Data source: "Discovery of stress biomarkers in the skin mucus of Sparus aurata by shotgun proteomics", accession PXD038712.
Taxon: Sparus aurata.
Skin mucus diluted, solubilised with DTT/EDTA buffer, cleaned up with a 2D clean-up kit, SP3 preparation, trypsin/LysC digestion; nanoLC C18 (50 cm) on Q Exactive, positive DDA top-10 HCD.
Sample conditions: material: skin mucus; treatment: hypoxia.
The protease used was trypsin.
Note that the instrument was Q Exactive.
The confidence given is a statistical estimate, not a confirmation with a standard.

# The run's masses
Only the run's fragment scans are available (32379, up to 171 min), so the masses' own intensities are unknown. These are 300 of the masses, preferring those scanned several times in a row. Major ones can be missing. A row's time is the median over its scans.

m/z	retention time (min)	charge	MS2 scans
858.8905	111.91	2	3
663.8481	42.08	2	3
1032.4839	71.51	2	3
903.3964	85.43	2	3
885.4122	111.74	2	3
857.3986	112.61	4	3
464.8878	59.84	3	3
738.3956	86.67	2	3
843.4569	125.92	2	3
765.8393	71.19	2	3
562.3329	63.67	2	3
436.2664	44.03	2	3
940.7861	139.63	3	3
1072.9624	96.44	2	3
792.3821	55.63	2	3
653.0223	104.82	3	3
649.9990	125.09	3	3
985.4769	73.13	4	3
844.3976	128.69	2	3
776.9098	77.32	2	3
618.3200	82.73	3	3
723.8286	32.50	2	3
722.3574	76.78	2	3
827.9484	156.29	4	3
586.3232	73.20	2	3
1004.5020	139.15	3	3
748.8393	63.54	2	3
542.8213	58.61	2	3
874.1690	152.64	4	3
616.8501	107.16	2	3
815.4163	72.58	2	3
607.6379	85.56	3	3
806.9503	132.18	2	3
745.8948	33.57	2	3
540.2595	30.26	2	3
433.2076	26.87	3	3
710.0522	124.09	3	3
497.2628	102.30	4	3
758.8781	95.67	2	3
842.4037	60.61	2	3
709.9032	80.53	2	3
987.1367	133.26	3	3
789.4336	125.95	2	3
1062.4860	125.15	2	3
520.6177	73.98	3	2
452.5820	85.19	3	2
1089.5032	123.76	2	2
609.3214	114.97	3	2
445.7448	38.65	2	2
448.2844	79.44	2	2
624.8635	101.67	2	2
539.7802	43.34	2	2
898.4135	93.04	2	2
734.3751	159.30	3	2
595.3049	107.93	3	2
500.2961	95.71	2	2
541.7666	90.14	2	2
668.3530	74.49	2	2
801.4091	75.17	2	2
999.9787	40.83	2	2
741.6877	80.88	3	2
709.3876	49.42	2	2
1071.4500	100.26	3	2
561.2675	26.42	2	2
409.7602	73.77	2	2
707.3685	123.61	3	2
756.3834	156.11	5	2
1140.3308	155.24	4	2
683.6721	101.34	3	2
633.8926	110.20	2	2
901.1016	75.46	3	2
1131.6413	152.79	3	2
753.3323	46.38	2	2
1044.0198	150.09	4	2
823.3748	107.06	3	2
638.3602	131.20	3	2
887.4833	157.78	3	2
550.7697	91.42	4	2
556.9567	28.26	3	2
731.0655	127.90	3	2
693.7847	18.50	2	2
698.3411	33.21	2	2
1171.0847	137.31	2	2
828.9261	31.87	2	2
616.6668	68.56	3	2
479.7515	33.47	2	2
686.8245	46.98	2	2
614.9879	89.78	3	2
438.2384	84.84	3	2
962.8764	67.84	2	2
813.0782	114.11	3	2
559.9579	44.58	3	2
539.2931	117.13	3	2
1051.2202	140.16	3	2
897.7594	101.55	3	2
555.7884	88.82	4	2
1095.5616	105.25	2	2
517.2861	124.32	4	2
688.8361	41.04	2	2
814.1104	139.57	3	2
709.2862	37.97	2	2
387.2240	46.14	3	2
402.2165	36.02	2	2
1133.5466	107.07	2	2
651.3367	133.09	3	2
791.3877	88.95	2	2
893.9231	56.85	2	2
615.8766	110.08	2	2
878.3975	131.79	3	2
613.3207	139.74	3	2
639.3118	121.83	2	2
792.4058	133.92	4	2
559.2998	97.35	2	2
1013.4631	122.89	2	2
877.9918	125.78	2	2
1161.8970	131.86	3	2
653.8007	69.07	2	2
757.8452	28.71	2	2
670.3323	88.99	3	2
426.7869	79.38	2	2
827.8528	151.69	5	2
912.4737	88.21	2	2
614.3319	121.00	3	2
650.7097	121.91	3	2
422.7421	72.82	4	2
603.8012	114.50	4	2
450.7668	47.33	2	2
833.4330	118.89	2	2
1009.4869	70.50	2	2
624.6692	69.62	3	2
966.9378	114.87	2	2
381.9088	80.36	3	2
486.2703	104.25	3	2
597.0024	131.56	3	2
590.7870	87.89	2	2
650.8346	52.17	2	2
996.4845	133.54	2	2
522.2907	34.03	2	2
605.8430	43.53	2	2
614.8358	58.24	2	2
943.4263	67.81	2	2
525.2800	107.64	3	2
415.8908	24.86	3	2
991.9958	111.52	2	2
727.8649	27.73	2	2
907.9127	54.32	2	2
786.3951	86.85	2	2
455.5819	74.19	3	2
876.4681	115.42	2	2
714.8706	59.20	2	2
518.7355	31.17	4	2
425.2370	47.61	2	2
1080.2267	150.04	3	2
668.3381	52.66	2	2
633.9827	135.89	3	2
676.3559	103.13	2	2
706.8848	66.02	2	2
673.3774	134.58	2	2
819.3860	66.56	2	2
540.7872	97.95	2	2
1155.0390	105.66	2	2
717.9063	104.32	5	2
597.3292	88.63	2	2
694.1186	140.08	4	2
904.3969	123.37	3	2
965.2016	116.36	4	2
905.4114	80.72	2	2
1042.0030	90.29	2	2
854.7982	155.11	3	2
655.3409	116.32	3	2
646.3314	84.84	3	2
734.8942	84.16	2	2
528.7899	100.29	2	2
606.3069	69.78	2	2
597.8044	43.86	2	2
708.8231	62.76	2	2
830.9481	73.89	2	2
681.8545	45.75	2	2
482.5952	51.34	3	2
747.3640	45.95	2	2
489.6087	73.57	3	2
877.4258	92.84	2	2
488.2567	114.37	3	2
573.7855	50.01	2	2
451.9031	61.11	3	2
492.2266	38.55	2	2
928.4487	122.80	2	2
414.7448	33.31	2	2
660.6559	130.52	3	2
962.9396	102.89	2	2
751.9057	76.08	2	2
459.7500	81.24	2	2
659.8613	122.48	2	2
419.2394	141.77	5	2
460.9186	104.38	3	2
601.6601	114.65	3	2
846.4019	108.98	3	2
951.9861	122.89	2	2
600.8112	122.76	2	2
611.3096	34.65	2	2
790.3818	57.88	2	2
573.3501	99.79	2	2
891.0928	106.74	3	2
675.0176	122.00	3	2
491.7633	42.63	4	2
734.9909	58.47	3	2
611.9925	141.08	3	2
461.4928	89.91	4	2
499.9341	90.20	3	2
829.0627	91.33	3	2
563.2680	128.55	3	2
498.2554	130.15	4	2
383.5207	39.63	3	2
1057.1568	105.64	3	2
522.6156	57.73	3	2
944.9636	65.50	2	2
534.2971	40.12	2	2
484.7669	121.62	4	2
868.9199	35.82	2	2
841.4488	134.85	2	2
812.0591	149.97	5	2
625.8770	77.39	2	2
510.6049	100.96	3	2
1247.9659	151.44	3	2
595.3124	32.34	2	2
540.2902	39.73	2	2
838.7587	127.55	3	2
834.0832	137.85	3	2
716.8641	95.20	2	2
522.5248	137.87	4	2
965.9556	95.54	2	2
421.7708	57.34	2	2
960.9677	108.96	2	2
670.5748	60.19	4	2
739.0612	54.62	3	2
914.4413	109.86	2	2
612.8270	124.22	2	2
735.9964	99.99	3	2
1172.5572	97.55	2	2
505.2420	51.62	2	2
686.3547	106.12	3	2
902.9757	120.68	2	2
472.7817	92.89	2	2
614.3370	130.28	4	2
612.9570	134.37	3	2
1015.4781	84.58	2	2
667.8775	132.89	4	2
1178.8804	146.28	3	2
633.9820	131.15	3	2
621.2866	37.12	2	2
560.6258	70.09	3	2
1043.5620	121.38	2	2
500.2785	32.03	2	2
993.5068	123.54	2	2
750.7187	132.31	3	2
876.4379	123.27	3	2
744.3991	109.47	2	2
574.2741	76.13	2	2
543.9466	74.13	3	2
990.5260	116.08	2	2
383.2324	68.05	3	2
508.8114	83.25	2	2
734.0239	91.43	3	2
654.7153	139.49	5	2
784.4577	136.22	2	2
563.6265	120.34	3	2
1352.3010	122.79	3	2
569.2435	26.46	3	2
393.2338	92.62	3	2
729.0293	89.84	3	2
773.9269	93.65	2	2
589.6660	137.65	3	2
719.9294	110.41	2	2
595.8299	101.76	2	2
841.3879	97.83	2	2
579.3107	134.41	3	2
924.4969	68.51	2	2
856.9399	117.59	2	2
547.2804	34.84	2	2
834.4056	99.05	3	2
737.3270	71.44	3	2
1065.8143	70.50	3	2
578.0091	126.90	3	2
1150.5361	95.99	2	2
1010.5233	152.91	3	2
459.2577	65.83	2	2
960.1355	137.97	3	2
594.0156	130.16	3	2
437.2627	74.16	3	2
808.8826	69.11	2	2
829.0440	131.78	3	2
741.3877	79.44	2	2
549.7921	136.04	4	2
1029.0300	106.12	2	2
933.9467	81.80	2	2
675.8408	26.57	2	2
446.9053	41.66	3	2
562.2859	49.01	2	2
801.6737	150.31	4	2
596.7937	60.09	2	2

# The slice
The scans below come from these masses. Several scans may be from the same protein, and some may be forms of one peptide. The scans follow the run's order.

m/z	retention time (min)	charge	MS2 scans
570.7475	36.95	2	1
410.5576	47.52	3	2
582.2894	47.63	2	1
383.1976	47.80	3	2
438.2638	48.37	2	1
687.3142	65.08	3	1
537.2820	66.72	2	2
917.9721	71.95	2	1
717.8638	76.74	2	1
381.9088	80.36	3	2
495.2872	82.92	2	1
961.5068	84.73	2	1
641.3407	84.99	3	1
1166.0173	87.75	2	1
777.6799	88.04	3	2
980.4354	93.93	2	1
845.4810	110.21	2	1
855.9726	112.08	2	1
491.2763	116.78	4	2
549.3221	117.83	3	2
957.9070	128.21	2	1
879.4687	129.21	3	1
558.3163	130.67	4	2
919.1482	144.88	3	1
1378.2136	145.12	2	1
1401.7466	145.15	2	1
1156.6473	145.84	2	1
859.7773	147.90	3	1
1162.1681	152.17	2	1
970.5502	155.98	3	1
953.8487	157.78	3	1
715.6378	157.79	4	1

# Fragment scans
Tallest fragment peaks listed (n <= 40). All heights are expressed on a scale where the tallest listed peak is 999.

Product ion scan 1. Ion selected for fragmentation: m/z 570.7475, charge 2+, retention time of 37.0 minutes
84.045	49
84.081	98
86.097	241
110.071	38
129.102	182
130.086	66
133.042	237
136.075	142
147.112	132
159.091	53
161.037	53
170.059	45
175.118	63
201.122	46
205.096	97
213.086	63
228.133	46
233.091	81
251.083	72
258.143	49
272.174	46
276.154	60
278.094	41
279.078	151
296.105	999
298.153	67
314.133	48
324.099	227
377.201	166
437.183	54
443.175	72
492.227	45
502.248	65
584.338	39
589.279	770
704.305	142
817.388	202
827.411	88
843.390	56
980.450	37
Labelled peaks: 84.045 = Imm-E-18 | 84.081 = Imm-K-17 | 86.097 = Imm-L/I | 129.102 = y1-18 | 130.086 = y1-17 | 133.042 = a1 | 136.075 = Imm-Y | 147.112 = y1 | 213.086 = int. DP | 258.143 = y2-18 | 276.154 = y2 | 296.105 = a2 | 314.133 = int. PDT | 324.099 = b2 | 377.201 = y3 | 437.183 = b3 | 443.175 = int. PDTE | 492.227 = y4 | 589.279 = y5 | 704.305 = y6 | 817.388 = y7 | 980.450 = y8
Best hit: C[+57.0215]YLDPDTEK
Confidence in the match: near certain
Next best: nothing close
Protein: Desmoplakin b (LOC115591463, A0A671W225)

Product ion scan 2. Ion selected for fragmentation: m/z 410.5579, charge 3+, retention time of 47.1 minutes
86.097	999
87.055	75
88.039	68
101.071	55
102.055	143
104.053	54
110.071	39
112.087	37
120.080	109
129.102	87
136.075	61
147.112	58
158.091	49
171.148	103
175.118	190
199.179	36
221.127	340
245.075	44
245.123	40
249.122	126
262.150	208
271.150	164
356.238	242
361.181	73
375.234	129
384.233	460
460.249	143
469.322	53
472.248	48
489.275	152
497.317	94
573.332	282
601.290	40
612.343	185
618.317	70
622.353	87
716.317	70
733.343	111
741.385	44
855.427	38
Labelled peaks: 86.097 = Imm-L/I | 87.055 = Imm-N | 88.039 = Imm-D | 102.055 = Imm-E | 112.087 = Imm-R-17 | 158.091 = y1-17 | 175.118 = y1 | 245.075 = int. DE | 245.123 = y2-17 | 262.150 = y2 | 271.150 = b2 | 356.238 = a3 | 375.234 = y3 | 384.233 = b3 | 469.322 = a4 | 472.248 = y4-17 | 489.275 = y4 | 497.317 = b4 | 601.290 = y5-17 | 612.343 = b5 | 618.317 = y5 | 716.317 = y6-17 | 733.343 = y6 | 741.385 = b6 | 855.427 = b7
Best hit: RNLLDENLSR
Confidence in the match: near certain
Next best: nothing close
Protein: Desmoplakin b (LOC115591463, A0A671W225)

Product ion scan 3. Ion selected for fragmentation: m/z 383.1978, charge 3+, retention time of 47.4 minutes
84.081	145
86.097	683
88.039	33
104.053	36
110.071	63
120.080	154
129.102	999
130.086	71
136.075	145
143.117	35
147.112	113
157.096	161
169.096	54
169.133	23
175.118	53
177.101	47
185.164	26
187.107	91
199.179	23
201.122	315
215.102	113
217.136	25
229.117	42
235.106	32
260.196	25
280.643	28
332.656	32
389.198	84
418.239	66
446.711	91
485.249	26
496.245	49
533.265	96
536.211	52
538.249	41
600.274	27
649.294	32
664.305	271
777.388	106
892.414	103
Labelled peaks: 84.081 = Imm-K-17 | 86.097 = Imm-L/I | 88.039 = Imm-D | 104.053 = Imm-M | 129.102 = a2 | 130.086 = y1-17 | 147.112 = y1 | 157.096 = b2 | 187.107 = int. VD-28 | 201.122 = int. DI-28 | 215.102 = int. VD | 229.117 = int. DI | 332.656 = y5(2+) | 389.198 = y6(2+) | 418.239 = y3 | 446.711 = y7(2+) | 496.245 = y8(2+) | 533.265 = y4 | 664.305 = y5 | 777.388 = y6 | 892.414 = y7
Best hit: GVVDIMDRDK
Confidence in the match: near certain
Next best: nothing close
Protein: Desmoplakin b (LOC115591463, A0A671W225)

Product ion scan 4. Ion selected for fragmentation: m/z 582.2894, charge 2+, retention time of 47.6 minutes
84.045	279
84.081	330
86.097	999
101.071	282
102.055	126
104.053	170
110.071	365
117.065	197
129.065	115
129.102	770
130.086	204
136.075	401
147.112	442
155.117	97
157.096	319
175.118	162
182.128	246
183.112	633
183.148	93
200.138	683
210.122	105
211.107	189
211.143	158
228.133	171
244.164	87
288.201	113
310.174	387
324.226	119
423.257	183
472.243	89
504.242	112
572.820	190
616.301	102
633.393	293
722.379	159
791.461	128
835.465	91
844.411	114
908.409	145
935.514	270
Compared with scan 3, the neutral mass is about 15.99 Da heavier. Recurring here: scan 3's b2 and y1. Shifted by that mass, divided by the ion's charge: that scan's y7 to 908.409, y8(2+) to 504.242.
Labelled peaks: 84.081 = Imm-K-17 | 86.097 = Imm-L/I | 104.053 = Imm-M | 129.102 = a2 | 130.086 = y1-17 | 147.112 = y1 | 157.096 = b2 | 472.243 = y8-64(2+) | 504.242 = y8(2+) | 616.301 = y5-64 | 844.411 = y7-64 | 908.409 = y7
Best hit: GVVDIM[+15.9949]DRDK
Confidence in the match: very likely
Next best: nothing close
Protein: Desmoplakin b (LOC115591463, A0A671W225)
Probably mixed in: QVGSGTPIIYK/2 at m/z 581.83, with 228.133 = b2 | 310.174 = y2 | 423.257 = y3 | 633.393 = y5 | 791.461 = y7 | 935.514 = y9

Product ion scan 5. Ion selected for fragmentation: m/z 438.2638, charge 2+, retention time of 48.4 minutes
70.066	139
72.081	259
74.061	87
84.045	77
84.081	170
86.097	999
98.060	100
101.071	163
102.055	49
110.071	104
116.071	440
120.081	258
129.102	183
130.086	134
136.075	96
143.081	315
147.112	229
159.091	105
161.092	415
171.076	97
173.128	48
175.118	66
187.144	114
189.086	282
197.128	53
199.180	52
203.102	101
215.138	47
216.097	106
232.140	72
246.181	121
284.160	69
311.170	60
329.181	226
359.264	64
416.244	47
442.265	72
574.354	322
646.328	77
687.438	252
Labelled peaks: 72.081 = Imm-V | 74.061 = Imm-T | 84.045 = Imm-Q-17 | 84.081 = Imm-K-17 | 86.097 = Imm-L/I | 101.071 = Imm-Q | 129.102 = y1-18 | 130.086 = y1-17 | 147.112 = y1 | 161.092 = a2 | 171.076 = b2-18 | 187.144 = int. TL-28 | 189.086 = b2 | 197.128 = int. TL-18 | 215.138 = int. TL | 216.097 = int. SQ | 246.181 = y2 | 284.160 = b3-18 | 311.170 = int. LSQ-18 | 329.181 = int. LSQ | 359.264 = y3 | 442.265 = int. LSQL | 574.354 = y5 | 687.438 = y6
Best hit: STLSQLVK
Confidence in the match: near certain
Next best: nothing close
Protein: Desmoplakin b (LOC115591463, A0A671W225)

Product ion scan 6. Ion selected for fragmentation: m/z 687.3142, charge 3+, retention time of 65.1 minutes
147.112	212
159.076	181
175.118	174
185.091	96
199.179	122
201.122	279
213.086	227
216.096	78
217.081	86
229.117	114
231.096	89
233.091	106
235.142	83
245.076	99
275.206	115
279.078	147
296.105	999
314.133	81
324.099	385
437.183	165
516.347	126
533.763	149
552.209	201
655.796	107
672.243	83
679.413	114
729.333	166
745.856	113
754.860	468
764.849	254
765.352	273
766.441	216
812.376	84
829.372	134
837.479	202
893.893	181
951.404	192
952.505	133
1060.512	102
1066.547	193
Labelled peaks: 147.112 = y1 | 159.076 = int. AS | 185.091 = int. DP-28 | 201.122 = int. LD-28 | 213.086 = int. DP | 217.081 = int. DT | 229.117 = int. LD | 231.096 = int. TE | 275.206 = y2 | 296.105 = a2 | 314.133 = int. PDT | 324.099 = b2 | 437.183 = b3 | 516.347 = y5 | 552.209 = b4 | 672.243 = int. PDTEND | 679.413 = y6 | 745.856 = y14-18(2+) | 754.860 = y14(2+) | 766.441 = y7 | 812.376 = y15(2+) | 837.479 = y8 | 952.505 = y9 | 1066.547 = y10
Best hit: C[+57.0215]YLDPDTENDASYGALKK
Confidence in the match: near certain
Next best: nothing close
Protein: Desmoplakin b (LOC115591463, A0A671W225)

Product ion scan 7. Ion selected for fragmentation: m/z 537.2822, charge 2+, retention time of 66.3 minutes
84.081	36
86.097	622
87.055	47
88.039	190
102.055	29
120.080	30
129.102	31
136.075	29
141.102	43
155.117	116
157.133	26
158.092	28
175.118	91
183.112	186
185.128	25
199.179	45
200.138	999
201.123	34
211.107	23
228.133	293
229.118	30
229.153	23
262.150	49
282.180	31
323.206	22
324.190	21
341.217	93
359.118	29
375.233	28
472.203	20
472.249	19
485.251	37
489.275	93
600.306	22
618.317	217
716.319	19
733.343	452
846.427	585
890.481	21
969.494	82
Against scan 2, the neutral mass is about 156.10 Da lighter. Shared peaks include scan 2's y1, y2, y3, y4, y5 and y6. Moved by the same mass: scan 2's b3 to 228.133 (b2 here), b4 to 341.217 (b3 here).
Labelled peaks: 86.097 = Imm-L/I | 87.055 = a1 | 88.039 = Imm-D | 102.055 = Imm-E | 158.092 = y1-17 | 175.118 = y1 | 183.112 = int. LS-18 | 200.138 = a2 | 201.123 = int. LS | 211.107 = b2-17 | 228.133 = b2 | 229.118 = int. LD | 262.150 = y2 | 323.206 = b3-18 | 324.190 = b3-17 | 341.217 = b3 | 359.118 = int. DEN | 375.233 = y3 | 472.203 = int. LDEN | 472.249 = y4-17 | 489.275 = y4 | 600.306 = y5-18 | 618.317 = y5 | 716.319 = y6-17 | 733.343 = y6 | 846.427 = y7
Best hit: NLLDENLSR
Confidence in the match: near certain
Next best: nothing close
Protein: Desmoplakin b (LOC115591463, A0A671W225)

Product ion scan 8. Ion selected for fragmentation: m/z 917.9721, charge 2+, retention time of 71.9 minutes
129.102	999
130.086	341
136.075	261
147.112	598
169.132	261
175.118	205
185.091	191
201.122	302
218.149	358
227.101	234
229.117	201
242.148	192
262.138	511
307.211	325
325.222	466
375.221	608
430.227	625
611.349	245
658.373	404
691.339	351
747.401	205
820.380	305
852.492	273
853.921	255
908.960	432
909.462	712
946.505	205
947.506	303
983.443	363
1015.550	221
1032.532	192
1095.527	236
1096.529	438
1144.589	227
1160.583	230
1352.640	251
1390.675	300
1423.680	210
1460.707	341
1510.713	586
Labelled peaks: 129.102 = y1-18 | 130.086 = y1-17 | 136.075 = Imm-Y | 147.112 = y1 | 201.122 = int. LD-28 | 229.117 = int. LD | 242.148 = int. QL | 262.138 = y2 | 307.211 = b3-18 | 325.222 = b3 | 375.221 = y3 | 611.349 = b6 | 691.339 = y6 | 820.380 = y7 | 852.492 = b8 | 853.921 = y15(2+) | 908.960 = parent-18(2+) | 909.462 = parent-17(2+) | 983.443 = y8 | 1015.550 = b9 | 1096.529 = y9 | 1144.589 = b10 | 1352.640 = y11 | 1423.680 = y12 | 1460.707 = b13 | 1510.713 = y13
Best hit: KPVSAQQLYEC[+57.0215]GVLDK
Confidence in the match: near certain
Next best: nothing close
Protein: Desmoplakin b (LOC115591463, A0A671W225)

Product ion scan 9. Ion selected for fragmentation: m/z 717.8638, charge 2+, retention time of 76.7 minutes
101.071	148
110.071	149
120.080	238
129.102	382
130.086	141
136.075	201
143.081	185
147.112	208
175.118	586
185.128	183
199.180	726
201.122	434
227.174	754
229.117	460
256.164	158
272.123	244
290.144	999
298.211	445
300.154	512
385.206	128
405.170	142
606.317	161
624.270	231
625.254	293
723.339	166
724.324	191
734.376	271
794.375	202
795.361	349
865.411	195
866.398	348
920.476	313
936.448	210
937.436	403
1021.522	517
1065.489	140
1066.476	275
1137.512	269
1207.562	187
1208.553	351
Labelled peaks: 136.075 = Imm-Y | 143.081 = int. AA | 175.118 = y1 | 185.128 = int. LA | 199.180 = a2 | 227.174 = b2 | 256.164 = int. LAA | 272.123 = int. AAE | 290.144 = y2 | 298.211 = b3 | 385.206 = int. LAAE | 405.170 = y3 | 625.254 = y5 | 724.324 = y6 | 795.361 = y7 | 866.398 = y8 | 937.436 = y9 | 1066.476 = y10 | 1137.512 = y11 | 1208.553 = y12
Best hit: LLAAEAAAVGYN[+0.9840]DR
Confidence in the match: near certain
Next best: nothing close
Protein: Desmoplakin b (LOC115591463, A0A671W225)

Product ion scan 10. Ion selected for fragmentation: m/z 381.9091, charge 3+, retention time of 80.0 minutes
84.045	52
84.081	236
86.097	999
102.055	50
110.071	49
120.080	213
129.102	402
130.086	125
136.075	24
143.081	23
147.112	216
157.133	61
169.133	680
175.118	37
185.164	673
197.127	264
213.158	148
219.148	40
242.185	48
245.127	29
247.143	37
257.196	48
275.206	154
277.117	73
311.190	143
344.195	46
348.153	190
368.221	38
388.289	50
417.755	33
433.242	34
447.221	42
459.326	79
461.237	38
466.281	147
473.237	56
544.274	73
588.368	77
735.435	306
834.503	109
Labelled peaks: 84.045 = Imm-E-18 | 84.081 = Imm-K-17 | 86.097 = Imm-L/I | 102.055 = Imm-E | 120.080 = Imm-F | 129.102 = y1-18 | 130.086 = y1-17 | 147.112 = y1 | 169.133 = int. PV-28 | 185.164 = a2 | 197.127 = int. PV | 213.158 = b2 | 219.148 = int. VF-28 | 242.185 = int. IK | 247.143 = int. VF | 257.196 = y2-18 | 275.206 = y2 | 277.117 = int. FE | 311.190 = y8(3+) | 344.195 = int. PVF | 348.153 = int. FEA | 368.221 = y6(2+) | 388.289 = y3 | 417.755 = y7(2+) | 447.221 = int. VFEA | 459.326 = y4 | 461.237 = int. FEAI | 466.281 = y8(2+) | 473.237 = int. PVFE | 544.274 = int. PVFEA | 588.368 = y5 | 735.435 = y6 | 834.503 = y7
Best hit: VLPVFEAIKK
Confidence in the match: near certain
Next best: nothing close
Protein: Desmoplakin b (LOC115591463, A0A671W225)

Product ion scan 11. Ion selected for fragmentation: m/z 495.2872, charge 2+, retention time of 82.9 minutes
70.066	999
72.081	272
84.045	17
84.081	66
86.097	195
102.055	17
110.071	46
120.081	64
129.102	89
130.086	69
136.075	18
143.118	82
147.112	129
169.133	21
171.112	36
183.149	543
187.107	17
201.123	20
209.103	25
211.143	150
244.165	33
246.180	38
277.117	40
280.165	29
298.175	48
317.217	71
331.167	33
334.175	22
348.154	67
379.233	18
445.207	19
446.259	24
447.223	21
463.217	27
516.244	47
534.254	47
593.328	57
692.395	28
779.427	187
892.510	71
Labelled peaks: 70.066 = Imm-P | 72.081 = Imm-V | 84.045 = Imm-E-18 | 84.081 = Imm-K-17 | 86.097 = Imm-L/I | 102.055 = Imm-E | 120.081 = Imm-F | 129.102 = y1-18 | 130.086 = y1-17 | 143.118 = int. AV-28 | 147.112 = y1 | 171.112 = int. AV | 183.149 = a2 | 187.107 = int. SV | 201.123 = int. LS | 211.143 = b2 | 246.180 = y2 | 277.117 = int. FE | 280.165 = b3-18 | 298.175 = b3 | 317.217 = y3 | 334.175 = int. SVF | 348.154 = int. FEA | 379.233 = b4-18 | 446.259 = y4 | 447.223 = int. VFEA | 463.217 = int. SVFE | 593.328 = y5 | 692.395 = y6 | 779.427 = y7 | 892.510 = y8
Best hit: PLSVFEAVK
Confidence in the match: near certain
Next best: nothing close
Protein: Desmoplakin b (LOC115591463, A0A671W225)

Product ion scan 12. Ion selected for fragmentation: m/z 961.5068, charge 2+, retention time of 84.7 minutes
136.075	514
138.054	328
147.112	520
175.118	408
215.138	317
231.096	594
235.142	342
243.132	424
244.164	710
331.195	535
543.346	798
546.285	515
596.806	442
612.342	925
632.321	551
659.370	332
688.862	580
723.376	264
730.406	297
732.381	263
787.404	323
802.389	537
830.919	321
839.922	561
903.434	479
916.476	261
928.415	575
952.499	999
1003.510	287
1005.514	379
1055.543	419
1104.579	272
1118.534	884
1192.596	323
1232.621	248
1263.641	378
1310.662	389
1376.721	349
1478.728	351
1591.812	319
Labelled peaks: 147.112 = y1 | 244.164 = y2 | 331.195 = y3 | 546.285 = y5 | 596.806 = b10(2+) | 612.342 = b5 | 632.321 = b11(2+) | 659.370 = y6 | 688.862 = b12(2+) | 723.376 = b6-18 | 730.406 = y7 | 732.381 = b13(2+) | 787.404 = b14-18(2+) | 830.919 = b15-18(2+) | 839.922 = b15(2+) | 952.499 = parent-18(2+) | 1055.543 = b9 | 1192.596 = b10 | 1263.641 = b11 | 1310.662 = y12 | 1376.721 = b12 | 1591.812 = b14
Best hit: RNLLDENLSHALSQSPK
Confidence in the match: near certain
Next best: nothing close
Protein: Desmoplakin b (LOC115591463, A0A671W225)

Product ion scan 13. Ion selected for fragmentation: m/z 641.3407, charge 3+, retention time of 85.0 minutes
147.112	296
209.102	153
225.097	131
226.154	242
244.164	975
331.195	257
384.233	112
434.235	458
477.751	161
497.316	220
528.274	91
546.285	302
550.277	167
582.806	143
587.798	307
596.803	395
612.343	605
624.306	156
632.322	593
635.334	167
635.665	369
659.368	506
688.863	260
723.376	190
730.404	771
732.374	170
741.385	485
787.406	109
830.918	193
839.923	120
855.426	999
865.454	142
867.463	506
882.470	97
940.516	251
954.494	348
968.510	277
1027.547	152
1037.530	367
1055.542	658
The same neutral mass as scan 12, in a different charge state and at about the same time. Shared peaks include scan 12's b13(2+), b15(2+), y1, y2, y3, y5, y6 and y7.
Labelled peaks: 147.112 = y1 | 209.102 = int. HA | 225.097 = int. SH | 226.154 = y2-18 | 244.164 = y2 | 331.195 = y3 | 384.233 = b3 | 434.235 = y8(2+) | 477.751 = y9(2+) | 497.316 = b4 | 528.274 = b9(2+) | 546.285 = y5 | 582.806 = y11-17(2+) | 587.798 = b10-18(2+) | 596.803 = b10(2+) | 612.343 = b5 | 632.322 = b11(2+) | 635.334 = parent-18(3+) | 635.665 = parent-17(3+) | 659.368 = y6 | 688.863 = b12(2+) | 723.376 = b6-18 | 730.404 = y7 | 732.374 = b13(2+) | 741.385 = b6 | 787.406 = b14-18(2+) | 830.918 = b15-18(2+) | 839.923 = b15(2+) | 855.426 = b7 | 867.463 = y8 | 940.516 = a8 | 954.494 = y9 | 968.510 = b8 | 1027.547 = a9 | 1037.530 = b9-18 | 1055.542 = b9
Best hit: RNLLDENLSHALSQSPK
Confidence in the match: near certain
Next best: nothing close
Protein: Desmoplakin b (LOC115591463, A0A671W225)

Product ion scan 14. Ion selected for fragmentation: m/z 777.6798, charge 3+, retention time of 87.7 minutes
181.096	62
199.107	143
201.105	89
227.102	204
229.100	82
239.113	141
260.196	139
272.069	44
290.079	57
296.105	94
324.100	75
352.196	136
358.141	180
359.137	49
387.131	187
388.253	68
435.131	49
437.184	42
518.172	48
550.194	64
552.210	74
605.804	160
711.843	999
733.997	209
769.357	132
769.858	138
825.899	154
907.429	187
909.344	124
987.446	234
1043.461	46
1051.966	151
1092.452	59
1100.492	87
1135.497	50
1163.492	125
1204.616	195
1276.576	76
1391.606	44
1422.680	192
Labelled peaks: 199.107 = int. PE-28 | 201.105 = a2 | 227.102 = int. PE | 229.100 = b2 | 260.196 = y2 | 272.069 = int. EC[+57.0215]-18 | 290.079 = int. EC[+57.0215] | 296.105 = int. C[+57.0215]Y-28 | 324.100 = int. C[+57.0215]Y | 358.141 = b3 | 387.131 = int. PEC[+57.0215] | 388.253 = y4 | 437.184 = int. C[+57.0215]YL | 518.172 = b4 | 550.194 = int. PEC[+57.0215]Y | 552.210 = int. C[+57.0215]YLD | 605.804 = y11(2+) | 711.843 = y13(2+) | 733.997 = y19(3+) | 769.357 = y14(2+) | 769.858 = y14(2+) iso1 | 825.899 = y15(2+) | 907.429 = y16(2+) | 909.344 = b7 | 987.446 = y17(2+) | 1043.461 = y18-17(2+) | 1051.966 = y18(2+) | 1100.492 = y19(2+) | 1422.680 = y13
Best hit: MPEC[+57.0215]YLDPDTERDASYGALK
Confidence in the match: near certain
Next best: nothing close
Protein: Desmoplakin b (LOC115591463, A0A671W225)

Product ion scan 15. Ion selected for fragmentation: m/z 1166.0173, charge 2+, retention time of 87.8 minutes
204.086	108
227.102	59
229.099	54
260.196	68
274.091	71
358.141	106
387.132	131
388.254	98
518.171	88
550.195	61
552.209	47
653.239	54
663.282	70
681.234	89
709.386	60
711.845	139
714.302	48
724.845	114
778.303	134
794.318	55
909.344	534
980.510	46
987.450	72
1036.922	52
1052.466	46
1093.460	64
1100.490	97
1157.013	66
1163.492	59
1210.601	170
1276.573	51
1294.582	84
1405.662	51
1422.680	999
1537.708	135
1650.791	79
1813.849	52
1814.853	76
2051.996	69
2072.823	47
The same neutral mass as scan 14, in a different charge state and at about the same time. Recurring here: scan 14's b4, b7, y2, y4, y13, y13(2+), y17(2+) and y19(2+).
Labelled peaks: 227.102 = int. PE | 229.099 = b2 | 260.196 = y2 | 358.141 = b3 | 387.132 = int. PEC[+57.0215] | 388.254 = y4 | 518.171 = b4 | 550.195 = int. PEC[+57.0215]Y | 552.209 = int. C[+57.0215]YLD | 653.239 = a5 | 663.282 = int. PEC[+57.0215]YL | 681.234 = b5 | 709.386 = y7 | 711.845 = y13(2+) | 714.302 = int. PDTERD | 778.303 = int. PEC[+57.0215]YLD | 794.318 = b6 | 909.344 = b7 | 980.510 = y9 | 987.450 = y17(2+) | 1100.490 = y19(2+) | 1157.013 = parent-18(2+) | 1210.601 = y11 | 1405.662 = y13-17 | 1422.680 = y13 | 1537.708 = y14 | 1650.791 = y15 | 1813.849 = y16 | 1814.853 = y16 iso1
Best hit: MPEC[+57.0215]YLDPDTERDASYGALK
Confidence in the match: near certain
Next best: nothing close
Protein: Desmoplakin b (LOC115591463, A0A671W225)

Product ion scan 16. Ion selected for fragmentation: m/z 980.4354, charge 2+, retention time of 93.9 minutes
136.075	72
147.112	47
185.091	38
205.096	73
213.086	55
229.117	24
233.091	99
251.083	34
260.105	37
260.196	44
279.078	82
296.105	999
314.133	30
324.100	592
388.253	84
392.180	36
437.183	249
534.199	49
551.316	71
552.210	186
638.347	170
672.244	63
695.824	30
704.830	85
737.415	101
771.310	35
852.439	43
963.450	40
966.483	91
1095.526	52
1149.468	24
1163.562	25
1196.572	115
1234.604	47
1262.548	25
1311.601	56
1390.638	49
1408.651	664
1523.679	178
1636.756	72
Labelled peaks: 136.075 = Imm-Y | 147.112 = y1 | 185.091 = int. DP-28 | 213.086 = int. DP | 229.117 = int. LD | 260.196 = y2 | 296.105 = a2 | 314.133 = int. PDT | 324.100 = b2 | 388.253 = y4 | 392.180 = int. YLD | 437.183 = b3 | 534.199 = b4-18 | 551.316 = y5 | 552.210 = b4 | 638.347 = y6 | 672.244 = int. PDTEND | 695.824 = y13-18(2+) | 704.830 = y13(2+) | 737.415 = y7 | 852.439 = y8 | 966.483 = y9 | 1095.526 = y10 | 1196.572 = y11 | 1311.601 = y12 | 1390.638 = y13-18 | 1408.651 = y13 | 1523.679 = y14 | 1636.756 = y15
Best hit: C[+57.0215]YLDPDTENDVSYGALK
Confidence in the match: near certain
Next best: nothing close
Protein: Desmoplakin b (LOC115591463, A0A671W225)

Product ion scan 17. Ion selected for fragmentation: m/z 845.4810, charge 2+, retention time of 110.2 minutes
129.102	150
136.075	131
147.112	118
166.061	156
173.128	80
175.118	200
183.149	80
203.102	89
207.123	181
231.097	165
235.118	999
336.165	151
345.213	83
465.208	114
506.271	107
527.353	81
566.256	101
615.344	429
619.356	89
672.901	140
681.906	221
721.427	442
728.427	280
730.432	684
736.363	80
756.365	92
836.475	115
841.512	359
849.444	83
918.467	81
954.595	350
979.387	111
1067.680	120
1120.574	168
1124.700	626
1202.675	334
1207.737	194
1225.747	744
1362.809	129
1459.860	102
Labelled peaks: 175.118 = y1 | 203.102 = a2 | 207.123 = int. PH-28 | 231.097 = b2 | 235.118 = int. PH | 336.165 = int. PHT | 465.208 = b4 | 506.271 = int. PHTGL | 566.256 = b5 | 615.344 = y5 | 619.356 = int. PHTGLL | 672.901 = y12-18(2+) | 681.906 = y12(2+) | 721.427 = y13-18(2+) | 728.427 = y6 | 730.432 = y13(2+) | 736.363 = b7 | 836.475 = parent-18(2+) | 841.512 = y7 | 849.444 = b8 | 954.595 = y8 | 1067.680 = y9 | 1124.700 = y10 | 1207.737 = y11-18 | 1225.747 = y11 | 1362.809 = y12 | 1459.860 = y13
Best hit: TEPHTGLLLLPITER
Confidence in the match: near certain
Next best: nothing close
Protein: Desmoplakin b (LOC115591463, A0A671W225)

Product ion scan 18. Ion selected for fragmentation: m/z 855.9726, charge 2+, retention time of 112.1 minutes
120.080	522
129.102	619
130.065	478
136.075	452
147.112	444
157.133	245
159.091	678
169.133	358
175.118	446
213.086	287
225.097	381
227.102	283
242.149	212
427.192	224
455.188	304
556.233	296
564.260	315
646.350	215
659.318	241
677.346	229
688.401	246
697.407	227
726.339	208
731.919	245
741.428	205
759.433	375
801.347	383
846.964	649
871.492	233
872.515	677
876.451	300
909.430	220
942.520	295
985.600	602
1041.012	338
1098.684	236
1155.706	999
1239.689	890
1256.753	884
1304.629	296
Labelled peaks: 175.118 = y1 | 213.086 = b2-18 | 225.097 = int. SH | 242.149 = int. LQ | 427.192 = a4 | 455.188 = b4 | 556.233 = b5 | 646.350 = y5 | 688.401 = y12-18(2+) | 697.407 = y12(2+) | 726.339 = b7 | 731.919 = y13-18(2+) | 741.428 = y6-18 | 759.433 = y6 | 846.964 = parent-18(2+) | 872.515 = y7 | 985.600 = y8 | 1098.684 = y9 | 1155.706 = y10 | 1256.753 = y11
Best hit: TESHTGLILLQITER
Confidence in the match: near certain
Next best: nothing close
Protein: Desmoplakin b (LOC115591463, A0A671W225)

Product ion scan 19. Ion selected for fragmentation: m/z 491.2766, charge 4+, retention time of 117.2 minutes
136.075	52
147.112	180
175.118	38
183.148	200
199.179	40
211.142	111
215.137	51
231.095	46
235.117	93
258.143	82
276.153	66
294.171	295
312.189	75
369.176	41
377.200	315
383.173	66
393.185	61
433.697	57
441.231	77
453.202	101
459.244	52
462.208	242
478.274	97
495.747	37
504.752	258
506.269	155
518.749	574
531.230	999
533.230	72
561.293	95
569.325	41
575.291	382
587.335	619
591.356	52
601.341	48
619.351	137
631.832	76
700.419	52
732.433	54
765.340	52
Labelled peaks: 147.112 = y1 | 183.148 = int. LP-28 | 211.142 = int. LP | 215.137 = int. IT | 231.095 = int. TE | 235.117 = int. PH | 258.143 = y2-18 | 276.153 = y2 | 294.171 = y5(2+) | 312.189 = int. PIT | 377.200 = y3 | 383.173 = b6(2+) | 393.185 = int. PHTG | 433.697 = b7(2+) | 441.231 = int. PITE | 453.202 = b8-18(2+) | 462.208 = b8(2+) | 506.269 = int. PHTGL | 518.749 = b9(2+) | 531.230 = b4 | 569.325 = y5-18 | 575.291 = b10(2+) | 587.335 = y5 | 619.351 = int. PHTGLL | 631.832 = b11(2+) | 700.419 = y6 | 765.340 = b6
Best hit: C[+57.0215]RVDPHTGLLLLPITEK
Confidence in the match: near certain
Next best: nothing close
Protein: Desmoplakin b (LOC115591463, A0A671W225)

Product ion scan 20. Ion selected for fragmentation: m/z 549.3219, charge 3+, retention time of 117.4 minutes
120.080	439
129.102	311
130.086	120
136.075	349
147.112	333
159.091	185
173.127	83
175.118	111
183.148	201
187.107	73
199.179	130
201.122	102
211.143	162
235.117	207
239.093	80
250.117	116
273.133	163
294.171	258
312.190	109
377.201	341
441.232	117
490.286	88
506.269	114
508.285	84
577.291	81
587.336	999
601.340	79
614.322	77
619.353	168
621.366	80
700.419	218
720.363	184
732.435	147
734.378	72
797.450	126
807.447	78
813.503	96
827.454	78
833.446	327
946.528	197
Relative to scan 19, the neutral mass is about 316.13 Da lighter. The peaks in common include scan 19's y1, y3, y5, y5(2+) and y6.
Labelled peaks: 129.102 = y1-18 | 130.086 = y1-17 | 147.112 = y1 | 183.148 = int. LP-28 | 187.107 = a2 | 211.143 = int. LP | 235.117 = int. PH | 294.171 = y5(2+) | 312.190 = int. PIT | 377.201 = y3 | 441.232 = int. PITE | 490.286 = y4 | 506.269 = int. PHTGL | 587.336 = y5 | 619.353 = int. PHTGLL | 700.419 = y6 | 720.363 = b7 | 813.503 = y7 | 833.446 = b8 | 946.528 = b9
Best hit: VDPHTGLLLLPITEK
Confidence in the match: near certain
Next best: nothing close
Protein: Desmoplakin b (LOC115591463, A0A671W225)

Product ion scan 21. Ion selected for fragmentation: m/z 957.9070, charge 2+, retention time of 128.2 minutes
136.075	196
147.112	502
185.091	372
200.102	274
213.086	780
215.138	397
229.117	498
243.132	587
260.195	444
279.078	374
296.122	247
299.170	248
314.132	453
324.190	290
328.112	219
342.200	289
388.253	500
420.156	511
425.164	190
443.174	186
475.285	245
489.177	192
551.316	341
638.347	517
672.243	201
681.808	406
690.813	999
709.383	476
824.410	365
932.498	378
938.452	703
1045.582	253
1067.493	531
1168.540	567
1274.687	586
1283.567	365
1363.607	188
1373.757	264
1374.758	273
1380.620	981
Labelled peaks: 136.075 = Imm-Y | 147.112 = y1 | 185.091 = int. DP-28 | 213.086 = int. DP | 229.117 = int. LD | 260.195 = y2 | 279.078 = a2 | 296.122 = int. PDT-18 | 314.132 = int. PDT | 328.112 = int. DPD | 388.253 = y4 | 420.156 = b3 | 443.174 = int. PDTE | 551.316 = y5 | 638.347 = y6 | 672.243 = int. PDTEND | 681.808 = y13-18(2+) | 690.813 = y13(2+) | 709.383 = y7 | 824.410 = y8 | 938.452 = y9 | 1067.493 = y10 | 1168.540 = y11 | 1283.567 = y12 | 1380.620 = y13
Best hit: C[+39.9949]YLDPDTENDASYGALK
Confidence in the match: likely
Next best: nothing close
Protein: Desmoplakin b (LOC115591463, A0A671W225), if the peptide is right

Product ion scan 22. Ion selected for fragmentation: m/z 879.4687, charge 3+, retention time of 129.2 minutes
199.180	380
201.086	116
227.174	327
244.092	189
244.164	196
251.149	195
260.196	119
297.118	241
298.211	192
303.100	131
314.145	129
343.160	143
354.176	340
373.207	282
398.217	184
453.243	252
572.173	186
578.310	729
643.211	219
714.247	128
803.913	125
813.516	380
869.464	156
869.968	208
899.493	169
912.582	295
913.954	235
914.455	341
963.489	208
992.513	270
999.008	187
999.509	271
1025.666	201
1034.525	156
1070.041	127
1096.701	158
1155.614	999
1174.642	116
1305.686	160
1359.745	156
Labelled peaks: 199.180 = a2 | 227.174 = b2 | 298.211 = b3 | 343.160 = int. AAEA | 803.913 = y16(2+) | 913.954 = y18(2+) | 914.455 = y18(2+) iso1 | 963.489 = y19(2+) | 992.513 = y9 | 999.008 = y20(2+) | 999.509 = y20(2+) iso1 | 1034.525 = y21(2+) | 1070.041 = y22(2+)
Best hit: LLAAEAAAVGYSGPGTSKPLSAFQAMK
Confidence in the match: very likely
Next best: nothing close
Protein: Desmoplakin b (LOC115591463, A0A671W225)

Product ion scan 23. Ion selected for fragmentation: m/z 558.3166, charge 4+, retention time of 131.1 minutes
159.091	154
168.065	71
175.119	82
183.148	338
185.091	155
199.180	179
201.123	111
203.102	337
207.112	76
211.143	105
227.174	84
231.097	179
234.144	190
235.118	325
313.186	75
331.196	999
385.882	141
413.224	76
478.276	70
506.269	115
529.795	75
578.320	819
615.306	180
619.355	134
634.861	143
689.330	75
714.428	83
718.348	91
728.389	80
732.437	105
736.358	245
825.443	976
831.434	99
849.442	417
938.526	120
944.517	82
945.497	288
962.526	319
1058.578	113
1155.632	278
Relative to scan 17, the neutral mass is about 540.29 Da heavier. Recurring here: scan 17's b2, b7 and b8. Moved by the same mass: that scan's y5 to 1155.632 (y10 here).
Labelled peaks: 183.148 = int. LP-28 | 185.091 = int. PS | 199.180 = int. LL-28 | 203.102 = a2 | 211.143 = int. LP | 227.174 = int. LL | 231.097 = b2 | 234.144 = y2 | 235.118 = int. PH | 313.186 = y3-18 | 331.196 = y3 | 385.882 = y10(3+) | 506.269 = int. PHTGL | 529.795 = y9(2+) | 578.320 = y10(2+) | 619.355 = int. PHTGLL | 634.861 = y11(2+) | 718.348 = b7-18 | 736.358 = b7 | 831.434 = b8-18 | 849.442 = b8 | 944.517 = b9-18 | 945.497 = y8 | 962.526 = b9 | 1058.578 = y9 | 1155.632 = y10
Best hit: TEPHTGLLLLPITERLDPSK
Confidence in the match: very likely
Next best: nothing close
Protein: Desmoplakin b (LOC115591463, A0A671W225)

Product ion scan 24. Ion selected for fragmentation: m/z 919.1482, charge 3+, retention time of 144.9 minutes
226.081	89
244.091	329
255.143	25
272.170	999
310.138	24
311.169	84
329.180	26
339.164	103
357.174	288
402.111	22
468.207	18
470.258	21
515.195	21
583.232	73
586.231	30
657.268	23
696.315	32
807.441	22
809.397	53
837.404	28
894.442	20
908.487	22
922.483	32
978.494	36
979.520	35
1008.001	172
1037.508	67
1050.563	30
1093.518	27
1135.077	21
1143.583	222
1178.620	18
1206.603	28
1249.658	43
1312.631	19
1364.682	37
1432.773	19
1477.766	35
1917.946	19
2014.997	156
Labelled peaks: 226.081 = b2-18 | 244.091 = b2 | 255.143 = y2-17 | 272.170 = y2 | 310.138 = int. PPD | 329.180 = a3 | 339.164 = b3-18 | 357.174 = b3 | 468.207 = int. PPDSA | 470.258 = b4 | 583.232 = int. PPDSAD | 807.441 = y7 | 908.487 = y8 | 979.520 = y9 | 1050.563 = y10 | 1135.077 = y22-17(2+) | 1143.583 = y22(2+) | 1178.620 = y11 | 1249.658 = y12 | 1364.682 = y13 | 1477.766 = y14
Best hit: ENLLPPDSADLLLDAQAATGHIIDPR
Confidence in the match: very likely
Next best: nothing close
Protein: Desmoplakin b (LOC115591463, A0A671W225)

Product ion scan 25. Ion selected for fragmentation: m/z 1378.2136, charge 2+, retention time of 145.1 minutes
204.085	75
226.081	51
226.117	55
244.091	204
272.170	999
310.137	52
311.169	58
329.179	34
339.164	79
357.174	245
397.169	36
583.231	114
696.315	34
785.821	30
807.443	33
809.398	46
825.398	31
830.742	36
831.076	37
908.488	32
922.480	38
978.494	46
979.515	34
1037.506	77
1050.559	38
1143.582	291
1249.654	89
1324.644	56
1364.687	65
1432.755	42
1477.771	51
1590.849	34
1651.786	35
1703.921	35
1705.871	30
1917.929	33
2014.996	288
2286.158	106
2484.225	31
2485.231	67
The same neutral mass as scan 24, in a different charge state and at about the same time. Shared peaks include scan 24's y7, y8, y9, y10, y12, y13, y14 and y22(2+).
Labelled peaks: 226.081 = b2-18 | 244.091 = b2 | 272.170 = y2 | 310.137 = int. PPD | 329.179 = a3 | 339.164 = b3-18 | 357.174 = b3 | 397.169 = int. PPDS | 583.231 = int. PPDSAD | 807.443 = y7 | 908.488 = y8 | 979.515 = y9 | 1050.559 = y10 | 1143.582 = y22(2+) | 1249.654 = y12 | 1364.687 = y13 | 1477.771 = y14 | 1590.849 = y15 | 1703.921 = y16 | 1705.871 = b16 | 2286.158 = y22 | 2484.225 = b24 | 2485.231 = b24 iso1
Best hit: ENLLPPDSADLLLDAQAATGHIIDPR
Confidence in the match: near certain
Next best: nothing close
Protein: Desmoplakin b (LOC115591463, A0A671W225)

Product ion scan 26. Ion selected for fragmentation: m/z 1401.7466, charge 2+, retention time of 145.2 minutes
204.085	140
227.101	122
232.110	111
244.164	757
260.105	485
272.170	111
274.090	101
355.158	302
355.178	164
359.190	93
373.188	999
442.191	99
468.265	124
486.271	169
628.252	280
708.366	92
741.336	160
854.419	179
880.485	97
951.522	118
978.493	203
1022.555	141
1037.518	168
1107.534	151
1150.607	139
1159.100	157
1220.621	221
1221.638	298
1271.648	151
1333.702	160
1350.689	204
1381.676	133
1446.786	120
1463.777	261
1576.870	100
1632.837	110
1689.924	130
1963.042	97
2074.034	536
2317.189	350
Labelled peaks: 227.101 = int. PE | 232.110 = a2 | 244.164 = y2 | 260.105 = b2 | 355.158 = int. PEQ | 355.178 = b3-18 | 359.190 = y3 | 373.188 = b3 | 442.191 = int. PEQS | 468.265 = b4-18 | 486.271 = b4 | 628.252 = int. PEQSAD | 880.485 = y8 | 951.522 = y9 | 1022.555 = y10 | 1150.607 = y11 | 1159.100 = y22(2+) | 1221.638 = y12 | 1271.648 = b24-17(2+) | 1350.689 = y13 | 1463.777 = y14 | 1576.870 = y15 | 1689.924 = y16 | 1963.042 = y19 | 2317.189 = y22
Best hit: QMLLPEQSADLLLEAQAATGHIIDPK
Confidence in the match: very likely
Next best: nothing close
Protein: Desmoplakin b (LOC115591463, A0A671W225)

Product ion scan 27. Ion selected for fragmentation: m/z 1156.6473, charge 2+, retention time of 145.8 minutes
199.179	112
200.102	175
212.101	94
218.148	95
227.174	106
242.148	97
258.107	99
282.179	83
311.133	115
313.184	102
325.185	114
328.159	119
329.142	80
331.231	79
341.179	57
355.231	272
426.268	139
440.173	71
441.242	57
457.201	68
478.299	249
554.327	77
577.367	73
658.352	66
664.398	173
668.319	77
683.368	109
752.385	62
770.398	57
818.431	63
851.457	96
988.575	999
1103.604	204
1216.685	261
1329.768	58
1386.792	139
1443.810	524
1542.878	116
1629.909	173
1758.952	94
Labelled peaks: 199.179 = a2 | 200.102 = int. QA | 212.101 = int. PN | 218.148 = y2 | 227.174 = b2 | 242.148 = int. LQ | 258.107 = int. QE | 311.133 = int. AQE-18 | 313.184 = int. LQA | 325.185 = int. PNL | 328.159 = int. QAQ | 329.142 = int. AQE | 331.231 = y3 | 355.231 = b3 | 426.268 = b4 | 441.242 = int. LQAQ | 457.201 = int. QAQE | 478.299 = y4 | 554.327 = b5 | 577.367 = y5 | 658.352 = int. PNLSVF | 664.398 = y6 | 683.368 = b6 | 752.385 = b7-18 | 770.398 = b7 | 851.457 = b8-18 | 988.575 = y9 | 1103.604 = y10 | 1216.685 = y11 | 1329.768 = y12 | 1386.792 = y13 | 1443.810 = y14 | 1542.878 = y15 | 1629.909 = y16 | 1758.952 = y17
Best hit: LLQAQESVGGILDPNLSVFLAK
Confidence in the match: near certain
Next best: nothing close
Protein: Desmoplakin b (LOC115591463, A0A671W225)

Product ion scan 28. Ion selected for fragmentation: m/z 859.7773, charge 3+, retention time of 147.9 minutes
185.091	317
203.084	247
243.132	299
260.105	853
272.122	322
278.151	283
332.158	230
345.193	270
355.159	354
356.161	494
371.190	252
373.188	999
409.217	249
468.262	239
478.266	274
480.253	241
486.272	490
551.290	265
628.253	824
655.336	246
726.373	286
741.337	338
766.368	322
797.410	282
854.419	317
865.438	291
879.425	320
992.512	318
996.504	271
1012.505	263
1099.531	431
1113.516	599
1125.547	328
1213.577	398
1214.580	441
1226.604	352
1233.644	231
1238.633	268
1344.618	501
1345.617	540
Compared with scan 26, this peptide measures about 225.17 Da lighter. Recurring here: scan 26's b2, b3 and b4. Shifted by that mass: scan 26's y14 to 1238.633 (y12 here).
Labelled peaks: 243.132 = int. LE | 260.105 = b2 | 345.193 = a3 | 355.159 = int. PEQ | 356.161 = b3-17 | 373.188 = b3 | 409.217 = int. TGHI | 468.262 = b4-18 | 486.272 = b4 | 628.253 = int. PEQSAD | 655.336 = y6 | 726.373 = y7 | 797.410 = y8 | 996.504 = y10 | 1113.516 = b10 | 1125.547 = y11 | 1226.604 = b11 | 1238.633 = y12
Best hit: QMLLPEQSADLLLEAQAATGHIID
Confidence in the match: very likely
Next best: nothing close
Protein: Desmoplakin b (LOC115591463, A0A671W225)

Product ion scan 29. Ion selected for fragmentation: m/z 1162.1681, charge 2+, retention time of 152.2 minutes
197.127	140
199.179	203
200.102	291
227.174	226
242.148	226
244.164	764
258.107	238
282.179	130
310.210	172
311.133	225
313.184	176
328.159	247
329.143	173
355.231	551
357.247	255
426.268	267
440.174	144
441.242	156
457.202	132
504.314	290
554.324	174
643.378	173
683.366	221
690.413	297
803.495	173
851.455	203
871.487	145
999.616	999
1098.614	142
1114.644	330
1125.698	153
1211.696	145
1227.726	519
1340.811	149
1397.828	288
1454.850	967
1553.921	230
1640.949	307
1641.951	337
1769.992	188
Labelled peaks: 197.127 = int. PV | 199.179 = a2 | 200.102 = int. QA | 227.174 = b2 | 242.148 = int. LQ | 244.164 = y2 | 258.107 = int. QE | 310.210 = int. PVL | 311.133 = int. AQE-18 | 313.184 = int. LQA | 328.159 = int. QAQ | 329.143 = int. AQE | 355.231 = b3 | 357.247 = y3 | 426.268 = b4 | 441.242 = int. LQAQ | 457.202 = int. QAQE | 504.314 = y4 | 554.324 = b5 | 643.378 = int. PVLSVF | 683.366 = b6 | 690.413 = y6 | 803.495 = y7 | 851.455 = b8-18 | 999.616 = y9 | 1114.644 = y10 | 1227.726 = y11 | 1340.811 = y12 | 1397.828 = y13 | 1454.850 = y14 | 1553.921 = y15 | 1640.949 = y16 | 1641.951 = y16 iso1 | 1769.992 = y17
Best hit: LLQAQESVGGILDPVLSVFLPK
Confidence in the match: near certain
Next best: nothing close
Protein: Desmoplakin b (LOC115591463, A0A671W225)

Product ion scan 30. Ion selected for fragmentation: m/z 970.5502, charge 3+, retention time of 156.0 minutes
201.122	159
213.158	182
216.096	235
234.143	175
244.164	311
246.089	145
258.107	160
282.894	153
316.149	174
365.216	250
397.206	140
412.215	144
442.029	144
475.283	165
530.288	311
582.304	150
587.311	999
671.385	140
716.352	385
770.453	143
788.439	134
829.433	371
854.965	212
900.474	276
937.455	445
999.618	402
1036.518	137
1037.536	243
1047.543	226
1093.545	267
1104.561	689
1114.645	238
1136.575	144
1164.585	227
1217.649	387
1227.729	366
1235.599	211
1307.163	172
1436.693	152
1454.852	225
Relative to scan 29, the neutral mass is about 586.31 Da heavier. The peaks in common include scan 29's y2, y9, y10, y11 and y14.
Labelled peaks: 216.096 = b2 | 244.164 = y2 | 316.149 = int. ESV | 412.215 = b4-18 | 587.311 = b5 | 999.618 = y9 | 1114.645 = y10 | 1227.729 = y11 | 1454.852 = y14
Best hit: NTTLR[+0.9840]LLQAQESVGGILDPVLSVFLPK
Confidence in the match: very likely
Next best: nothing close
Protein: Desmoplakin b (LOC115591463, A0A671W225)

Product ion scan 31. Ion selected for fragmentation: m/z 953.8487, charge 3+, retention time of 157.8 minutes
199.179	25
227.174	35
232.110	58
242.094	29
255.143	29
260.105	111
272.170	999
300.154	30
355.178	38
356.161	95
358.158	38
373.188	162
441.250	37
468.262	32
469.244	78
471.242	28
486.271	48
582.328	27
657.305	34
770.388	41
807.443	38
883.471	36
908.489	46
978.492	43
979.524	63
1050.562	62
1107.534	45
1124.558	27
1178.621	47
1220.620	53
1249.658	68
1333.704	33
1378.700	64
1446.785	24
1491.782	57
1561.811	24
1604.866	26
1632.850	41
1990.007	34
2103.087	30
Labelled peaks: 199.179 = int. LL-28 | 227.174 = int. LL | 232.110 = a2 | 242.094 = b2-18 | 255.143 = y2-17 | 260.105 = b2 | 272.170 = y2 | 300.154 = int. DIA | 355.178 = b3-18 | 356.161 = b3-17 | 358.158 = int. LED | 373.188 = b3 | 468.262 = b4-18 | 469.244 = b4-17 | 471.242 = int. LLED | 486.271 = b4 | 582.328 = b5-17 | 807.443 = y7 | 908.489 = y8 | 979.524 = y9 | 1050.562 = y10 | 1124.558 = b10-18 | 1178.621 = y11 | 1249.658 = y12 | 1378.700 = y13 | 1491.782 = y14 | 1604.866 = y15
Best hit: QMLLLEDIADLLLEAQAATGHIIDPR
Confidence in the match: near certain
Next best: nothing close
Protein: Desmoplakin b (LOC115591463, A0A671W225)

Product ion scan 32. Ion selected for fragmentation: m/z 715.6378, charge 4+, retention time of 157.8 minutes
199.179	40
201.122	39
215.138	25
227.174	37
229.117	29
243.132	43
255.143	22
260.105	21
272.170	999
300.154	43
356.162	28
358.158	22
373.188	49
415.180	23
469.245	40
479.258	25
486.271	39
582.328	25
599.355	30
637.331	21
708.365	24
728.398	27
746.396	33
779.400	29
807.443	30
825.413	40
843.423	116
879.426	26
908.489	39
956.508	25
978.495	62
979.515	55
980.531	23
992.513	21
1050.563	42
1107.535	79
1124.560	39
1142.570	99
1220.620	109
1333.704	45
The same neutral mass as scan 31, at another charge and at about the same time. Shared peaks include scan 31's b2, b3, b4, y2, y7, y8 and y10.
Labelled peaks: 199.179 = int. LL-28 | 201.122 = int. DI-28 | 215.138 = int. LE-28 | 227.174 = int. LL | 229.117 = int. DI | 243.132 = int. LE | 255.143 = y2-17 | 260.105 = b2 | 272.170 = y2 | 300.154 = int. DIA | 356.162 = b3-17 | 358.158 = int. LED | 373.188 = b3 | 415.180 = int. DIAD | 469.245 = b4-17 | 479.258 = int. HIID | 486.271 = b4 | 582.328 = b5-17 | 599.355 = b5 | 728.398 = b6 | 746.396 = y14(2+) | 807.443 = y7 | 825.413 = b7-18 | 843.423 = b7 | 908.489 = y8 | 956.508 = b8 | 1050.563 = y10 | 1124.560 = b10-18 | 1142.570 = b10
Best hit: QMLLLEDIADLLLEAQAATGHIIDPR
Confidence in the match: near certain
Next best: nothing close
Protein: Desmoplakin b (LOC115591463, A0A671W225)

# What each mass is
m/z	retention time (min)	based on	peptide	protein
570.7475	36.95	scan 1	C[+57.0215]YLDPDTEK	Desmoplakin b (A0A671W225)
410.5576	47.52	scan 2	RNLLDENLSR	Desmoplakin b (A0A671W225)
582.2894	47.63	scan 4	GVVDIM[+15.9949]DRDK	Desmoplakin b (A0A671W225)
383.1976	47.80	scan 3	GVVDIMDRDK	Desmoplakin b (A0A671W225)
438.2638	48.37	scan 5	STLSQLVK	Desmoplakin b (A0A671W225)
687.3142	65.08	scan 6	C[+57.0215]YLDPDTENDASYGALKK	Desmoplakin b (A0A671W225)
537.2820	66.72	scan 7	NLLDENLSR	Desmoplakin b (A0A671W225)
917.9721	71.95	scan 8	KPVSAQQLYEC[+57.0215]GVLDK	Desmoplakin b (A0A671W225)
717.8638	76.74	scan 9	LLAAEAAAVGYN[+0.9840]DR	Desmoplakin b (A0A671W225)
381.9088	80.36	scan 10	VLPVFEAIKK	Desmoplakin b (A0A671W225)
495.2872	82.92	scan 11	PLSVFEAVK	Desmoplakin b (A0A671W225)
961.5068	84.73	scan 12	RNLLDENLSHALSQSPK	Desmoplakin b (A0A671W225)
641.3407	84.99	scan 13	RNLLDENLSHALSQSPK	Desmoplakin b (A0A671W225)
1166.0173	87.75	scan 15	MPEC[+57.0215]YLDPDTERDASYGALK	Desmoplakin b (A0A671W225)
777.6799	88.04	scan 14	MPEC[+57.0215]YLDPDTERDASYGALK	Desmoplakin b (A0A671W225)
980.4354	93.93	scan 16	C[+57.0215]YLDPDTENDVSYGALK	Desmoplakin b (A0A671W225)
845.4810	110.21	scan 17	TEPHTGLLLLPITER	Desmoplakin b (A0A671W225)
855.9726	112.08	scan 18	TESHTGLILLQITER	Desmoplakin b (A0A671W225)
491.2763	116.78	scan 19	C[+57.0215]RVDPHTGLLLLPITEK	Desmoplakin b (A0A671W225)
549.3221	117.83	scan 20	VDPHTGLLLLPITEK	Desmoplakin b (A0A671W225)
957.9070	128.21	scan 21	C[+39.9949]YLDPDTENDASYGALK (uncertain)	Desmoplakin b (A0A671W225), if the peptide is right
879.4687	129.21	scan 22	LLAAEAAAVGYSGPGTSKPLSAFQAMK	Desmoplakin b (A0A671W225)
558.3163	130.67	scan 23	TEPHTGLLLLPITERLDPSK	Desmoplakin b (A0A671W225)
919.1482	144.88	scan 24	ENLLPPDSADLLLDAQAATGHIIDPR	Desmoplakin b (A0A671W225)
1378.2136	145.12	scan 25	ENLLPPDSADLLLDAQAATGHIIDPR	Desmoplakin b (A0A671W225)
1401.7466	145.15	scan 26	QMLLPEQSADLLLEAQAATGHIIDPK	Desmoplakin b (A0A671W225)
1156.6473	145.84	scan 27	LLQAQESVGGILDPNLSVFLAK	Desmoplakin b (A0A671W225)
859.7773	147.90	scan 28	QMLLPEQSADLLLEAQAATGHIID	Desmoplakin b (A0A671W225)
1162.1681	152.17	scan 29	LLQAQESVGGILDPVLSVFLPK	Desmoplakin b (A0A671W225)
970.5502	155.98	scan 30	NTTLR[+0.9840]LLQAQESVGGILDPVLSVFLPK	Desmoplakin b (A0A671W225)
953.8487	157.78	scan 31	QMLLLEDIADLLLEAQAATGHIIDPR	Desmoplakin b (A0A671W225)
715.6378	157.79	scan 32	QMLLLEDIADLLLEAQAATGHIIDPR	Desmoplakin b (A0A671W225)

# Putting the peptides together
- Scans 1, 2, 3, 4, 5, 6, 7, 8, 9, 10, 11, 12, 13, 14, 15, 16, 17, 18, 19, 20, 22, 23, 24, 25, 26, 27, 28, 29, 30, 31 and 32: 26 peptides of Desmoplakin b (LOC115591463, A0A671W225). These scans cover residues 1469-1476, 1527-1552, 1576-1602, 1609-1635, 1677-1693, 1770-1795, 1809-1818, 1901-1917, 1922-1941, 2127-2136, 2144-2152, 2323-2331, 2384-2403, 2408-2422, 2435-2450, 2499-2524, 2548-2561, 2566-2575, 2586-2607 and 2613-2647 of its 4676 residues. Scan 21 may belong here too.